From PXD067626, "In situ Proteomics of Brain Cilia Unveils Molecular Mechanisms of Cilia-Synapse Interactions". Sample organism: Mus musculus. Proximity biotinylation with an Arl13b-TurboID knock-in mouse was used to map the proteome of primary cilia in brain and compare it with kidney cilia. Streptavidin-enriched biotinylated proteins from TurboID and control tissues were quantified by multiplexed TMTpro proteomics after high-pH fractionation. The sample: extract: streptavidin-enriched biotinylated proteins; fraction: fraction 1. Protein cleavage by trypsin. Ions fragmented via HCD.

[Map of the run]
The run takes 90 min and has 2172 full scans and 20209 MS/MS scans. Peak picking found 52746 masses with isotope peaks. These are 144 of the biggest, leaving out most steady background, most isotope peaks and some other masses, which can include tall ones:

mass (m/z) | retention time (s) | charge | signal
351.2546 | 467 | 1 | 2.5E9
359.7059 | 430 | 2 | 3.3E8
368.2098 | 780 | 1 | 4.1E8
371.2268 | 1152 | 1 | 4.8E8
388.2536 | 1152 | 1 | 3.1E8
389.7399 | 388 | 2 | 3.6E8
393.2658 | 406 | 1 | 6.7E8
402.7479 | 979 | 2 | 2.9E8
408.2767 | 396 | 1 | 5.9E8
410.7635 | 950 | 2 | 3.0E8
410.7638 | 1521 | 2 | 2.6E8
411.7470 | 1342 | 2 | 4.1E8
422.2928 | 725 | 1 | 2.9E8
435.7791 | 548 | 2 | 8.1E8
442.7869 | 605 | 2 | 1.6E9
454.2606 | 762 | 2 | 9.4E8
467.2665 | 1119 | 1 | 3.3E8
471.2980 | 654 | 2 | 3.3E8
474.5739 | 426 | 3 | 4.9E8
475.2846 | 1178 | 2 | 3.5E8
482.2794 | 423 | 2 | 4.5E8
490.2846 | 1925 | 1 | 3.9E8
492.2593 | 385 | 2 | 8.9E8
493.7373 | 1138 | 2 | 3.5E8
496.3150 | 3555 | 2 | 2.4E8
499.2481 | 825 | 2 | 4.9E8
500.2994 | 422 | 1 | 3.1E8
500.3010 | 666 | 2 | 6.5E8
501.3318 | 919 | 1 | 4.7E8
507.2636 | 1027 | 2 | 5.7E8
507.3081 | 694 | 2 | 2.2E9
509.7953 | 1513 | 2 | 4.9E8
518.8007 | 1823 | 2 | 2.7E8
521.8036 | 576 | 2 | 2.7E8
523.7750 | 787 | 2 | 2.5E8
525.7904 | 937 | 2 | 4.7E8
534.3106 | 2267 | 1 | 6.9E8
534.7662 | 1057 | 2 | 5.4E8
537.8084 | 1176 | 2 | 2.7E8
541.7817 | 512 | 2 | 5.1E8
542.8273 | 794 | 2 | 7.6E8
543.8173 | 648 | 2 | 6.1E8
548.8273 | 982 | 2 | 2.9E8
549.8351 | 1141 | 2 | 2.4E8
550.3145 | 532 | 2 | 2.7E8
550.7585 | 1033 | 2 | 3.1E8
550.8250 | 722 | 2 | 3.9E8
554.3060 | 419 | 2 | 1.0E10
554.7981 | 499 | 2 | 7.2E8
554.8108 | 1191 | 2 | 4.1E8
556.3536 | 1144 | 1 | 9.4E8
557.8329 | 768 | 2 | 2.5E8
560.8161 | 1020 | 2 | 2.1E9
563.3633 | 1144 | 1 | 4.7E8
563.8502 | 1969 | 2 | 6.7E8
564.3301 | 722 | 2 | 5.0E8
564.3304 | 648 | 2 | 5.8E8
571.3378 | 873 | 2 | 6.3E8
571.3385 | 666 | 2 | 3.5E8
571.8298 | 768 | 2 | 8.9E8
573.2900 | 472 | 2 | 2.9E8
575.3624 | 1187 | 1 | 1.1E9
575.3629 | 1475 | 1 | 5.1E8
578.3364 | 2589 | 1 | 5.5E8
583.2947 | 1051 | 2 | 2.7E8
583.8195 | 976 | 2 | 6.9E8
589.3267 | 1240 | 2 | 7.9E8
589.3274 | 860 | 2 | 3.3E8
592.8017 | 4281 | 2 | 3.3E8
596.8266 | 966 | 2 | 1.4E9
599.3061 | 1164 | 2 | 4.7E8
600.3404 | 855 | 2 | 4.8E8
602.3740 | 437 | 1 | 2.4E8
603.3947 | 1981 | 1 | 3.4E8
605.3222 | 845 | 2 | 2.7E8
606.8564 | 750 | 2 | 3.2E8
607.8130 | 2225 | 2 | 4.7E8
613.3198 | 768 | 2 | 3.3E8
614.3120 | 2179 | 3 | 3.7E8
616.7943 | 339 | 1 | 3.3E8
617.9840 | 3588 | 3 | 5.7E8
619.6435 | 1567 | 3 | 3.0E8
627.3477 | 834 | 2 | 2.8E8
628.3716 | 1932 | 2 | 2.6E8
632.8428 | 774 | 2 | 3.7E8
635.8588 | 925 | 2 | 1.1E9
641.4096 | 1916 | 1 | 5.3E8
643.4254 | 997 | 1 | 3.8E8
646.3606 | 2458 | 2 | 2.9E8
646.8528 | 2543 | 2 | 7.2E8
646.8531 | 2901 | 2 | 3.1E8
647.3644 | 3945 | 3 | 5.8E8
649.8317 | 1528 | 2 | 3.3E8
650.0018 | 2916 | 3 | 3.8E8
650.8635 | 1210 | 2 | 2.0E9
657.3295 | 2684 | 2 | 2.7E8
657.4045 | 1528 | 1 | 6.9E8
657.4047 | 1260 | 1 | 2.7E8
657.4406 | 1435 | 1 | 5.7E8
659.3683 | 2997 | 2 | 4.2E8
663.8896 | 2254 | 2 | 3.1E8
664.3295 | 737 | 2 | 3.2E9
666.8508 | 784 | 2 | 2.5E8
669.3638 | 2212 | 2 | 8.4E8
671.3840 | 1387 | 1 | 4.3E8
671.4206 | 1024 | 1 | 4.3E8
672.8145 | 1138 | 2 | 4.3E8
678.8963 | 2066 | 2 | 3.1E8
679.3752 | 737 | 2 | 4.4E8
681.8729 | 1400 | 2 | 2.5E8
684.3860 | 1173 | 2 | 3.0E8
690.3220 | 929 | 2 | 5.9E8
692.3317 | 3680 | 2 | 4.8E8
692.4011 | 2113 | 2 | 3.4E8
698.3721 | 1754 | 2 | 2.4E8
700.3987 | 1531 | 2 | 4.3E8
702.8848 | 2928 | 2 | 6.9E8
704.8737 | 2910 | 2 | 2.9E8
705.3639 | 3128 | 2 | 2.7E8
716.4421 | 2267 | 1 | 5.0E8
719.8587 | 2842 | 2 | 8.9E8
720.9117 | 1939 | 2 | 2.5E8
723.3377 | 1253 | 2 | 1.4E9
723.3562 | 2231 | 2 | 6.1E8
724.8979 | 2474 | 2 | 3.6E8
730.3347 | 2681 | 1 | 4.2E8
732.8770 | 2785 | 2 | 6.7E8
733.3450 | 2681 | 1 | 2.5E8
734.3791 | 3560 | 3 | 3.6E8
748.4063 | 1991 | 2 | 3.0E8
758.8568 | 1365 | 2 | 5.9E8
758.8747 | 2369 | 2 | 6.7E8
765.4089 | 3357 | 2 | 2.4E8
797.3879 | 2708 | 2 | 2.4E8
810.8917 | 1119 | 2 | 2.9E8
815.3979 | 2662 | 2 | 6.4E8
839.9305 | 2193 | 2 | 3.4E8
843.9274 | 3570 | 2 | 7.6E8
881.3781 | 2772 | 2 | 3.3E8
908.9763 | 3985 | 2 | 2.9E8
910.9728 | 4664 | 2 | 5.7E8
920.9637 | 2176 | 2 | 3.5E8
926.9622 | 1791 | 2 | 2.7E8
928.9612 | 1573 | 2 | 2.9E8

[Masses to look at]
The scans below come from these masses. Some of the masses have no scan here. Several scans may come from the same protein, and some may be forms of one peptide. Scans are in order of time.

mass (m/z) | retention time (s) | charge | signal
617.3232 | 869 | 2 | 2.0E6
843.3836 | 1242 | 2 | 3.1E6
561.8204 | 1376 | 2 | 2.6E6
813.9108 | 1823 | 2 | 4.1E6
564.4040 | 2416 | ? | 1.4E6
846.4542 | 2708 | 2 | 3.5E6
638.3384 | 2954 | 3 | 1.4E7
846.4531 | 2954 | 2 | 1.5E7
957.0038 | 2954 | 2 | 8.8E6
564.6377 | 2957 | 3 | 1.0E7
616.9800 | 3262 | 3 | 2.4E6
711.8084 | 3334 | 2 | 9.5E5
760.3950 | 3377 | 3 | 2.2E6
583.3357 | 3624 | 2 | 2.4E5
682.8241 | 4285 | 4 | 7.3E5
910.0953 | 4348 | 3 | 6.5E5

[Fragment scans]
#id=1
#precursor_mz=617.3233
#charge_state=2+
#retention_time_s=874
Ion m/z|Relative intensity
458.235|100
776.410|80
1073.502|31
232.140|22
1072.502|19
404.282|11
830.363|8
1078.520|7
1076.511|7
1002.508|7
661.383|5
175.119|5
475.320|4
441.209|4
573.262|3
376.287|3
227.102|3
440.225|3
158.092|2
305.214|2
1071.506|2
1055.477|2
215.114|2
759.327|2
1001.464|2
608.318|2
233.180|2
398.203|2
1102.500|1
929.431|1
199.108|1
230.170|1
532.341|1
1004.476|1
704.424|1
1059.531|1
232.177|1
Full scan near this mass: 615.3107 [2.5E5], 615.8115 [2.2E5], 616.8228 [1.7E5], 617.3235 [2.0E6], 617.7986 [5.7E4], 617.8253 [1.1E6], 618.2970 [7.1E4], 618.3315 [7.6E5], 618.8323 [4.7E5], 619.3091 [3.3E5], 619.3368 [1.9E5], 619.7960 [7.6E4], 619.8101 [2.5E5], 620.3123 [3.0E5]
Explained peaks: 175.119: y1, 232.140: y2, 458.235: y4, 573.262: y5, 759.327: y7, 830.363: y8, 404.282: b1, 475.320: b2, 532.341: b3, 661.383: b4, 776.410: b5, 1002.508: b7, 1059.531: b8, 158.092: y1-NH3, 215.114: y2-NH3, 440.225: y4-H2O, 441.209: y4-NH3, 376.287: a1, 608.318: precursor-H2O(2+), 199.108: internal PE-CO, 227.102: internal PE, 305.214: cleaved tag
Proposed sequence: [TMTpro]-VAGEDPEGR 99%

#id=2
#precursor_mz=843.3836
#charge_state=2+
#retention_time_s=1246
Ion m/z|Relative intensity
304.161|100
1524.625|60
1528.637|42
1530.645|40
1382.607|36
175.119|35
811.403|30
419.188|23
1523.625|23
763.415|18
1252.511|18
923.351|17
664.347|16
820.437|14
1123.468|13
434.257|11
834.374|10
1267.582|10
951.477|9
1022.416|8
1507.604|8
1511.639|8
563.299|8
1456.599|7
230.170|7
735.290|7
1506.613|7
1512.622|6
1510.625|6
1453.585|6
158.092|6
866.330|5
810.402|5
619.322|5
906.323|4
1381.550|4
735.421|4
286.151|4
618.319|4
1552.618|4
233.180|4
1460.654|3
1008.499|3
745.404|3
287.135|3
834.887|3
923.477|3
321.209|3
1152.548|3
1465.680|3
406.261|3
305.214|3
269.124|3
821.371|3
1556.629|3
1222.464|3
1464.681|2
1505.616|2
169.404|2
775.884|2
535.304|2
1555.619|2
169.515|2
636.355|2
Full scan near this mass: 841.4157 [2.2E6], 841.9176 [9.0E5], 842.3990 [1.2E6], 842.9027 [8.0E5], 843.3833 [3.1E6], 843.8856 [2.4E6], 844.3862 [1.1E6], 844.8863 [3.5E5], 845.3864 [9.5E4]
Explained peaks: 175.119: y1, 304.161: y2, 419.188: y3, 735.290: y7, 866.330: y8, 923.351: y9, 1022.416: y10, 1123.468: y11, 1252.511: y12, 434.257: b1, 563.299: b2, 664.347: b3, 763.415: b4, 820.437: b5, 951.477: b6, 1008.499: b7, 1152.548: b9, 1267.582: b10, 1382.607: b11, 1511.639: b12, 158.092: y1-NH3, 286.151: y2-H2O, 287.135: y2-NH3, 906.323: y9-NH3, 745.404: b4-H2O, 406.261: a1, 535.304: a2, 636.355: a3, 735.421: a4, 923.477: a6, 834.374: precursor-H2O(2+), 305.214: cleaved tag
Proposed sequence: [TMTpro]-EETVGMGGSDDER 99%

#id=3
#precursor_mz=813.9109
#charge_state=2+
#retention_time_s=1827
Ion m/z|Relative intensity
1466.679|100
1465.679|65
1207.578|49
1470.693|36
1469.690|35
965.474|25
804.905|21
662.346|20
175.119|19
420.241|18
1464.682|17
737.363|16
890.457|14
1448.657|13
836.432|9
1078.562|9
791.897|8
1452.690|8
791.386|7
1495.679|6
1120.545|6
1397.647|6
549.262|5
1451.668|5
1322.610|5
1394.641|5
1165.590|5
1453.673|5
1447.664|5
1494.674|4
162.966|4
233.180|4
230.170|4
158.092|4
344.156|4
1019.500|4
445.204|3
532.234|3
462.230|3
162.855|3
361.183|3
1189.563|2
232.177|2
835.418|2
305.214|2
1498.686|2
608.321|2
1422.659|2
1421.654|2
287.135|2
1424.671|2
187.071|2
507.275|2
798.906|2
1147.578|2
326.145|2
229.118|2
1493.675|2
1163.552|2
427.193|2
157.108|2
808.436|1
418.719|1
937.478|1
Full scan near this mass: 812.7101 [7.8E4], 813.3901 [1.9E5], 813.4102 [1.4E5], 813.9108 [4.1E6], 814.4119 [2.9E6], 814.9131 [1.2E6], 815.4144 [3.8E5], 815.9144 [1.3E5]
Explained peaks: 175.119: y1, 361.183: y3, 462.230: y4, 549.262: y5, 662.346: y6, 791.386: y7, 890.457: y8, 1019.500: y9, 1120.545: y10, 1207.578: y11, 420.241: b1, 507.275: b2, 608.321: b3, 737.363: b4, 836.432: b5, 965.474: b6, 1078.562: b7, 1165.590: b8, 1452.690: b11, 157.108: y1-H2O, 158.092: y1-NH3, 287.135: y2-NH3, 344.156: y3-NH3, 445.204: y4-NH3, 532.234: y5-NH3, 1189.563: y11-H2O, 1147.578: b8-H2O, 808.436: a5, 937.478: a6, 804.905: precursor-H2O(2+), 187.071: internal GE, 229.118: internal EV, 305.214: cleaved tag
Proposed sequence: [TMTpro]-DSTEVEISTGER 99%

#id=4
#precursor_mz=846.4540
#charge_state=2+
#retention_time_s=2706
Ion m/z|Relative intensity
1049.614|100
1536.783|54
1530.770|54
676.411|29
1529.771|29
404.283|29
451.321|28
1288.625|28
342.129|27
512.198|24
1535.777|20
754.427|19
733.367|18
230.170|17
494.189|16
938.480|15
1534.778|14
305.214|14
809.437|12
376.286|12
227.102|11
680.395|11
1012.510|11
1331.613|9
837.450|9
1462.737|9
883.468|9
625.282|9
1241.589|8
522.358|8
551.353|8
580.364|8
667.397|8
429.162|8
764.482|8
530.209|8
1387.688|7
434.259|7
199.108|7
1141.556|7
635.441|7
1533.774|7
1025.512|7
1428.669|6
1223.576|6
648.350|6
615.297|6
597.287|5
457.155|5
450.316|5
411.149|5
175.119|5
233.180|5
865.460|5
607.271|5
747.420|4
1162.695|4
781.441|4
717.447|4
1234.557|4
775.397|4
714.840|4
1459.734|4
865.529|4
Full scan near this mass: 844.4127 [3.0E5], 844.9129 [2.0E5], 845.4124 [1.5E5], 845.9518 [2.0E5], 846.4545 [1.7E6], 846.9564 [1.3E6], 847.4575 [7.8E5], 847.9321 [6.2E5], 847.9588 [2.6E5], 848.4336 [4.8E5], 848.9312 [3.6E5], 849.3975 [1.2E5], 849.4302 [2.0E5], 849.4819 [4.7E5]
Explained peaks: 451.321: y1, 580.364: y2, 667.397: y3, 754.427: y4, 883.468: y5, 1012.510: y6, 1141.556: y7, 1288.625: y8, 404.283: b1, 551.353: b2, 680.395: b3, 809.437: b4, 938.480: b5, 1025.512: b6, 1241.589: b8, 865.460: y5-H2O, 1223.576: b8-H2O, 376.286: a1, 781.441: a4, 837.450: precursor-H2O(2+), 305.214: cleaved tag
Proposed sequence: [TMTpro]-VFEEESSEK[TMTpro] 99%

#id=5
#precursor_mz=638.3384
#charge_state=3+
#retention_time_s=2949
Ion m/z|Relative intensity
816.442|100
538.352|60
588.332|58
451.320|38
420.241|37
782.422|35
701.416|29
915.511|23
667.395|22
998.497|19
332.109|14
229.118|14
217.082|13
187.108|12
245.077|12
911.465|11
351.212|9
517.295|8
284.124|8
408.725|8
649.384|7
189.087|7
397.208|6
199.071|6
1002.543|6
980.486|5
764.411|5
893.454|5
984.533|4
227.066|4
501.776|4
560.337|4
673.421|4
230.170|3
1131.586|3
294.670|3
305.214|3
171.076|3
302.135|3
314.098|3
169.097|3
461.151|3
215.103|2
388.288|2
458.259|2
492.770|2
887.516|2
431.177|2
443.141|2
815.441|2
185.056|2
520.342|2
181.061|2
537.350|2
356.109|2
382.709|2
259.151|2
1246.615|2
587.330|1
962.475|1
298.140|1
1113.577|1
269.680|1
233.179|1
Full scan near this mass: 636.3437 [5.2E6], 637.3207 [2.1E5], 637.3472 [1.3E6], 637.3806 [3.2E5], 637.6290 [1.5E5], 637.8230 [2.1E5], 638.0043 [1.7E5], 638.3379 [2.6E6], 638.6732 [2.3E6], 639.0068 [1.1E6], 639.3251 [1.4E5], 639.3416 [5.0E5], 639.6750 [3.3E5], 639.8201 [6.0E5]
Explained peaks: 451.320: y1, 538.352: y2, 269.680: y2(2+), 667.395: y3, 782.422: y4, 911.465: y5, 998.497: y6, 420.241: b1, 517.295: b2, 588.332: b3, 701.416: b4, 816.442: b5, 915.511: b6, 1002.543: b7, 1131.586: b8, 1246.615: b9, 520.342: y2-H2O, 649.384: y3-H2O, 764.411: y4-H2O, 382.709: y4-H2O(2+), 893.454: y5-H2O, 980.486: y6-H2O, 984.533: b7-H2O, 1113.577: b8-H2O, 560.337: a3, 673.421: a4, 887.516: a6, 169.097: internal PA, 187.108: internal VS, 189.087: internal SE-CO, 199.071: internal SE-H2O, 215.103: internal DV, 217.082: internal SE, 227.066: internal ED-H2O, 229.118: internal LD, 245.077: internal ED, 284.124: internal DVS-H2O, 302.135: internal DVS, 314.098: internal SED-H2O, 332.109: internal SED, 397.208: internal PALD, 431.177: internal DVSE, 461.151: internal SEDE, 305.214: cleaved tag
Proposed sequence: [TMTpro]-DPALDVSEDESK[TMTpro] 99%

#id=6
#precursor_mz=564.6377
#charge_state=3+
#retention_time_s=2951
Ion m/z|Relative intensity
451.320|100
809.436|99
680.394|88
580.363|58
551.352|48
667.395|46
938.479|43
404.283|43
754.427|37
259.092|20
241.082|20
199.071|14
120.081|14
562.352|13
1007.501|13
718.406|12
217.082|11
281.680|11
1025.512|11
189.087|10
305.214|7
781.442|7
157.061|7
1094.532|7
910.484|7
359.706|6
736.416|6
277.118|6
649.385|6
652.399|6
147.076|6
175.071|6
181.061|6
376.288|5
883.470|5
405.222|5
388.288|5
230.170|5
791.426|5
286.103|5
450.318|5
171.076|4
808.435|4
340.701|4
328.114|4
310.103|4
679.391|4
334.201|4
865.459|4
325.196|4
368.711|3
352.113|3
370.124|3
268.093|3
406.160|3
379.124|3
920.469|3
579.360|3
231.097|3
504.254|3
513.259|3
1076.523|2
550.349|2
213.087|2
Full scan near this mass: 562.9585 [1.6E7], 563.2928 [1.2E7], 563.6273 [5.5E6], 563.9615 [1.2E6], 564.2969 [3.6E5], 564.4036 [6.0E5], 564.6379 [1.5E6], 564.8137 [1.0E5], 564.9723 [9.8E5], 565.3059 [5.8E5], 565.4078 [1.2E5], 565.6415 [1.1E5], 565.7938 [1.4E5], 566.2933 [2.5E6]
Same neutral mass as scan 4, at another charge, but 4 min later. Shared peaks include that scan's b4, b5, b6, y1, y2, y3, y4 and y5.
Explained peaks: 451.320: y1, 580.363: y2, 667.395: y3, 334.201: y3(2+), 754.427: y4, 883.470: y5, 404.283: b1, 551.352: b2, 680.394: b3, 809.436: b4, 938.479: b5, 1025.512: b6, 562.352: y2-H2O, 281.680: y2-H2O(2+), 649.385: y3-H2O, 325.196: y3-H2O(2+), 736.416: y4-H2O, 368.711: y4-H2O(2+), 865.459: y5-H2O, 791.426: b4-H2O, 920.469: b5-H2O, 1007.501: b6-H2O, 1094.532: b7-H2O, 376.288: a1, 652.399: a3, 781.442: a4, 910.484: a5, 147.076: internal SS-CO, 157.061: internal SS-H2O, 175.071: internal SS, 189.087: internal ES-CO, 199.071: internal ES-H2O, 217.082: internal ES, 231.097: internal EE-CO, 241.082: internal EE-H2O, 259.092: internal EE, 277.118: internal FE, 406.160: internal FEE, 120.081: immonium F, 305.214: cleaved tag
Proposed sequence: [TMTpro]-VFEEESSEK[TMTpro] 99%

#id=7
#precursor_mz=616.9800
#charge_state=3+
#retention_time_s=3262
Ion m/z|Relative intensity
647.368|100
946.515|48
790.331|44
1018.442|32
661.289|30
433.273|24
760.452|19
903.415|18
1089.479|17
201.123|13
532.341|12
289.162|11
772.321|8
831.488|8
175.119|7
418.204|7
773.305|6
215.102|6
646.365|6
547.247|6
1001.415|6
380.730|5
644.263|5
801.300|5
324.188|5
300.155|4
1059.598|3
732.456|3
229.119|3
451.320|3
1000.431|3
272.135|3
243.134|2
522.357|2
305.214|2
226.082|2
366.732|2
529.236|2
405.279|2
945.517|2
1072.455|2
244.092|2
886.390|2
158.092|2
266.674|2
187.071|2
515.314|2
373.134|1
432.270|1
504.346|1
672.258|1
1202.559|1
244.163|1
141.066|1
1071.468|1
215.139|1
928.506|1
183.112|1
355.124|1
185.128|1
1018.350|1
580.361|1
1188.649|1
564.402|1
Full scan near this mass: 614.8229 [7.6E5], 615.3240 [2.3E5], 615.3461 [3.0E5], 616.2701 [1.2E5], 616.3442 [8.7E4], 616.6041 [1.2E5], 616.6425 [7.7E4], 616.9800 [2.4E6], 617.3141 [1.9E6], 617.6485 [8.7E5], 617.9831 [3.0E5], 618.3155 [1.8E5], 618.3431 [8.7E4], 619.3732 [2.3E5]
Explained peaks: 175.119: y1, 289.162: y2, 418.204: y3, 547.247: y4, 661.289: y5, 790.331: y6, 903.415: y7, 1018.442: y8, 1089.479: y9, 1202.559: y10, 433.273: b1, 532.341: b2, 647.368: b3, 760.452: b4, 831.488: b5, 946.515: b6, 1059.598: b7, 1188.649: b8, 158.092: y1-NH3, 272.135: y2-NH3, 529.236: y4-H2O, 644.263: y5-NH3, 772.321: y6-H2O, 773.305: y6-NH3, 886.390: y7-NH3, 1000.431: y8-H2O, 1001.415: y8-NH3, 1071.468: y9-H2O, 1072.455: y9-NH3, 515.314: b2-NH3, 928.506: b6-H2O, 405.279: a1, 504.346: a2, 732.456: a4, 185.128: internal IA, 187.071: internal AD, 201.123: internal DI-CO, 215.102: internal VD, 215.139: internal IE-CO, 226.082: internal EN-H2O, 229.119: internal DI, 243.134: internal IE, 244.092: internal EN, 300.155: internal DIA, 355.124: internal ENE-H2O, 373.134: internal ENE, 305.214: cleaved tag
Proposed sequence: [TMTpro]-QVDIADIENEENR 99%

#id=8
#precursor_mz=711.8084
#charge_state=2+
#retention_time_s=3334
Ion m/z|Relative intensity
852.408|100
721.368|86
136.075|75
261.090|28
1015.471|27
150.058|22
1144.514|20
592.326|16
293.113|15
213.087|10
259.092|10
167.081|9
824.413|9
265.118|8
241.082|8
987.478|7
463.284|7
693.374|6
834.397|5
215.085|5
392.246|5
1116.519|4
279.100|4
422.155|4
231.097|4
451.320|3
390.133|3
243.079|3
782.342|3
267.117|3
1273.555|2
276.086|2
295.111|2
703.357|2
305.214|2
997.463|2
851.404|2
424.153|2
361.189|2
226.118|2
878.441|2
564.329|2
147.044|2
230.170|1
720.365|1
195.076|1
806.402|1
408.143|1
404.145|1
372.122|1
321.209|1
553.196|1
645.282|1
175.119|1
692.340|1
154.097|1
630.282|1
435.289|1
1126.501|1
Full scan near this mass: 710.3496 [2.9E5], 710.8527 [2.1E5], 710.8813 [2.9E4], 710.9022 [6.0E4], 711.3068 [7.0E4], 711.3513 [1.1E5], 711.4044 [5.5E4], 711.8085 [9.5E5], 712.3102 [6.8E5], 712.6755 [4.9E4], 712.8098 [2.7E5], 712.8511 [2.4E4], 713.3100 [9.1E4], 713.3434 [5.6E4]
Explained peaks: 150.058: y1, 279.100: y2, 408.143: y3, 392.246: b1, 463.284: b2, 592.326: b3, 721.368: b4, 852.408: b5, 1015.471: b6, 1144.514: b7, 1273.555: b8, 261.090: y2-H2O, 390.133: y3-H2O, 553.196: y4-H2O, 703.357: b4-H2O, 834.397: b5-H2O, 997.463: b6-H2O, 1126.501: b7-H2O, 435.289: a2, 564.329: a3, 693.374: a4, 824.413: a5, 987.478: a6, 1116.519: a7, 231.097: internal EE-CO, 241.082: internal EE-H2O, 259.092: internal EE, 265.118: internal YE-CO, 267.117: internal MY-CO, 293.113: internal YE, 295.111: internal MY, 404.145: internal YEE-H2O, 422.155: internal YEE, 424.153: internal EMY, 136.075: immonium Y, 305.214: cleaved tag
Proposed sequence: [TMTpro]-SAEEMYEEM 99%

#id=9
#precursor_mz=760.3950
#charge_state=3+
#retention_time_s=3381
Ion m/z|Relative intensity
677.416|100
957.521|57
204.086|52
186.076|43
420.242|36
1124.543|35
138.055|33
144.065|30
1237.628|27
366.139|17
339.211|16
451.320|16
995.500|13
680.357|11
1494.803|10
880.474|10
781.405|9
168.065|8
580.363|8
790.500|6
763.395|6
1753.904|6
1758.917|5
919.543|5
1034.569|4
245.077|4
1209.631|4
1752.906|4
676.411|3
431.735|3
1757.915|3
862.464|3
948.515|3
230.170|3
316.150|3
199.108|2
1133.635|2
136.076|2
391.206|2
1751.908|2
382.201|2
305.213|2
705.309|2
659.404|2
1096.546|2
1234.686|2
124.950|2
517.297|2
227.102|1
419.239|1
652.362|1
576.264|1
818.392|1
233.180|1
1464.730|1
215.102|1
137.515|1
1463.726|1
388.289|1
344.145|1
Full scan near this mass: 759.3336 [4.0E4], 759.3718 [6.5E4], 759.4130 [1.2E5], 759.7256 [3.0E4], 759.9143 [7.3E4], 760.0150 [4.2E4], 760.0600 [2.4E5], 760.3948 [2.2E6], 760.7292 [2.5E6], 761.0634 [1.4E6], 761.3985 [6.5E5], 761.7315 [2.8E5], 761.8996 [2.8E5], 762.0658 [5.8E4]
Explained peaks: 451.320: y1, 580.363: y2, 677.416: y3, 339.211: y3(2+), 790.500: y4, 919.543: y5, 1034.569: y6, 1133.635: y7, 1234.686: y8, 1494.803: y10, 420.242: b1, 517.297: b2, 680.357: b3, 781.405: b4, 880.474: b5, 995.500: b6, 1124.543: b7, 1237.628: b8, 1463.726: b10, 659.404: y3-H2O, 763.395: b4-H2O, 862.464: b5-H2O, 652.362: a3, 1096.546: a7, 1209.631: a8, 138.055: HexNAc fragment, 144.065: HexNAc fragment, 168.065: HexNAc-2H2O, 186.076: HexNAc-H2O, 204.086: HexNAc, 366.139: HexHexNAc, 957.521: Y0(2+), 199.108: internal PE-CO, 215.102: internal VD, 227.102: internal PE, 245.077: internal DE, 316.150: internal TVD, 344.145: internal VDE, 576.264: internal PYTVD, 705.309: internal PYTVDE, 136.076: immonium Y, 305.213: cleaved tag, 1464.730: b10 isotope
Proposed sequence: [TMTpro]-DPYT[Glycan:O-HexNAc1Hex1]VDEIPEK[TMTpro] 90%

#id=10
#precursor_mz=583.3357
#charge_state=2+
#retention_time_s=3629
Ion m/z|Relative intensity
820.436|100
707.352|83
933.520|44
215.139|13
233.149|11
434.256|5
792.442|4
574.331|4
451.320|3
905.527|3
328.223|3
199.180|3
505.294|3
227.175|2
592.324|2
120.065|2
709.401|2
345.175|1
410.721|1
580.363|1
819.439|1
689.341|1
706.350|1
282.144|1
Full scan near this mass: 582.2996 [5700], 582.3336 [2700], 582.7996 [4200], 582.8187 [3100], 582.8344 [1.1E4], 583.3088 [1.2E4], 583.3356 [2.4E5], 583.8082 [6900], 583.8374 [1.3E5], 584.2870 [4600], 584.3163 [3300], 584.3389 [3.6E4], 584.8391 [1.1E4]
Explained peaks: 120.065: y1, 233.149: y2, 434.256: b1, 505.294: b2, 592.324: b3, 707.352: b4, 820.436: b5, 933.520: b6, 215.139: y2-H2O, 328.223: y3-H2O, 689.341: b4-H2O, 792.442: a5, 905.527: a6, 574.331: precursor-H2O(2+), 199.180: internal II-CO, 227.175: internal II
Proposed sequence: [TMTpro]-EASDIILT 99%

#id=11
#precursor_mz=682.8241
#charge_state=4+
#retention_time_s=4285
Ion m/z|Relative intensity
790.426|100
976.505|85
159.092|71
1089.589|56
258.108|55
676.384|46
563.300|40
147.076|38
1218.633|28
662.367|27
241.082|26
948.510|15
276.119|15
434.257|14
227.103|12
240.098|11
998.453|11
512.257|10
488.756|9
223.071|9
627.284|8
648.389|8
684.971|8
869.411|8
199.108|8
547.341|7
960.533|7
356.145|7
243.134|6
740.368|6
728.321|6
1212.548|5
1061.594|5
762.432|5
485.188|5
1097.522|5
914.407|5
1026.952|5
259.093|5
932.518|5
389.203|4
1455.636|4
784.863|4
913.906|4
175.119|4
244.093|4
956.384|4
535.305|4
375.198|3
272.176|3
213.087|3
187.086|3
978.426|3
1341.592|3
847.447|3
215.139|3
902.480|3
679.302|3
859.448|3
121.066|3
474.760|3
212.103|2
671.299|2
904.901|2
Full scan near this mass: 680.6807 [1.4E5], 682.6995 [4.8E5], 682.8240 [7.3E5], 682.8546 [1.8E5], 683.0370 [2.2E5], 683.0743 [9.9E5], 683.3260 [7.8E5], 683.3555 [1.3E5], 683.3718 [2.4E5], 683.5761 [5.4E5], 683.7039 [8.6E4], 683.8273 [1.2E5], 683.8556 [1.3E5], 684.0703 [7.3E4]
Explained peaks: 175.119: y1, 375.198: y3, 512.257: y4, 627.284: y5, 740.368: y6, 869.411: y7, 998.453: y8, 1097.522: y9, 1212.548: y10, 1341.592: y11, 671.299: y11(2+), 1455.636: y12, 728.321: y12(2+), 784.863: y13(2+), 913.906: y15(2+), 978.426: y16(2+), 1026.952: y17(2+), 684.971: y17(3+), 434.257: b1, 563.300: b2, 676.384: b3, 902.480: b5, 904.901: y15-H2O(2+), 535.305: a2, 648.389: a3, 356.145: internal PEE, 485.188: internal PEEE, 914.407: y15(2+) isotope
Proposed sequence: [TMTpro]-EEIPEEELNEDVEEIDHAER 99%

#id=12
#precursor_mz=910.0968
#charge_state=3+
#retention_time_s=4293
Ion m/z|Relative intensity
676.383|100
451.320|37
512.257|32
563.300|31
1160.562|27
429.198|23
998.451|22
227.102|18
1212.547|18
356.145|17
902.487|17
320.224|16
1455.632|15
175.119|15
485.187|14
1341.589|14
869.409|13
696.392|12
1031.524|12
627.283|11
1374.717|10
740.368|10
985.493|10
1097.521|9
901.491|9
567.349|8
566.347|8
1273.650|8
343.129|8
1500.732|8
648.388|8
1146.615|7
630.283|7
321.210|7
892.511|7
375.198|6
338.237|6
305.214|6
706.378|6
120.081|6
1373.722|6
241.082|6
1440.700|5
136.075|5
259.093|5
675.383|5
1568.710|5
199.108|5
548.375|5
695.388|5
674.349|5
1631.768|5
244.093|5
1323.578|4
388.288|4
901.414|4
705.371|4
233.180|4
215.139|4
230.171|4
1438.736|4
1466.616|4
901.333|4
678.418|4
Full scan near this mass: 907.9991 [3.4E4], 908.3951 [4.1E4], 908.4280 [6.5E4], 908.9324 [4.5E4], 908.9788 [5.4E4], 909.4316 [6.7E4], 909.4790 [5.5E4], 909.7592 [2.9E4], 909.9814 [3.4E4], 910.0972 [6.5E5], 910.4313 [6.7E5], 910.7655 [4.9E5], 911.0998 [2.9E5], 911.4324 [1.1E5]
Same neutral mass as scan 11, in a different charge state and at about the same time. The peaks in common include that scan's y5, y6, y7, y8, y9, y10, y11 and y12.
Explained peaks: 175.119: y1, 375.198: y3, 512.257: y4, 627.283: y5, 740.368: y6, 869.409: y7, 998.451: y8, 1097.521: y9, 1212.547: y10, 1341.589: y11, 1455.632: y12, 1568.710: y13, 563.300: b2, 676.383: b3, 1031.524: b6, 1160.562: b7, 1273.650: b8, 1631.768: b11, 1323.578: y11-H2O, 648.388: a3, 199.108: internal PE-CO, 227.102: internal PE, 241.082: internal EE-H2O, 244.093: internal NE, 259.093: internal EE, 356.145: internal PEE, 485.187: internal PEEE, 305.214: cleaved tag
Proposed sequence: [TMTpro]-EEIPEEELNEDVEEIDHAER 99%

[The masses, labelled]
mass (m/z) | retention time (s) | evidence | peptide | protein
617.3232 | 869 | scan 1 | [TMTpro]-VAGEDPEGR | Nbas
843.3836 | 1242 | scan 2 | [TMTpro]-EETVGMGGSDDER | Vcan
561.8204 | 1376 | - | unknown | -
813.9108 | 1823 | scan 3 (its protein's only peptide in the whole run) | [TMTpro]-DSTEVEISTGER | Dock7 (rests on one peptide)
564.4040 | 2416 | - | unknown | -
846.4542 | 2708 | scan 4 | [TMTpro]-VFEEESSEK[TMTpro] | Vcan
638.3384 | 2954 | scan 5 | [TMTpro]-DPALDVSEDESK[TMTpro] | Vcan
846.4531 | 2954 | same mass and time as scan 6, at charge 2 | [TMTpro]-VFEEESSEK[TMTpro] | Vcan
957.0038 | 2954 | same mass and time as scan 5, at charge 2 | [TMTpro]-DPALDVSEDESK[TMTpro] | Vcan
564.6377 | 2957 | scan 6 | [TMTpro]-VFEEESSEK[TMTpro] | Vcan
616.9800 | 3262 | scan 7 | [TMTpro]-QVDIADIENEENR | Nbas
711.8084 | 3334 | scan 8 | [TMTpro]-SAEEMYEEM | Pclo
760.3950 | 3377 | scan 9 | [TMTpro]-DPYT[Glycan:O-HexNAc1Hex1]VDEIPEK[TMTpro] | Vcan
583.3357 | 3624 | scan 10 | [TMTpro]-EASDIILT | Atp2b2 (or a close relative)
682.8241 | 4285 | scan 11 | [TMTpro]-EEIPEEELNEDVEEIDHAER | Atp2b2
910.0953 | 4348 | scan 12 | [TMTpro]-EEIPEEELNEDVEEIDHAER | Atp2b2

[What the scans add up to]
- Scans 1 and 7: 2 peptides of Neuroblastoma amplified sequence (Nbas, E9Q411). These scans cover residues 1270-1278 and 2129-2141 of its 2356 residues.
- Scans 2, 4, 5, 6 and 9: 4 peptides of Versican core protein (Vcan, Q62059). These scans cover residues 698-708, 1212-1220, 1923-1935 and 2868-2879 of its 3357 residues.
- Scans 10, 11 and 12: 2 peptides of Plasma membrane calcium-transporting ATPase 2 (Atp2b2, Q9R0K7). These scans cover residues 802-809 and 1057-1076 of its 1198 residues. 1 of the peptides could also come from a close relative.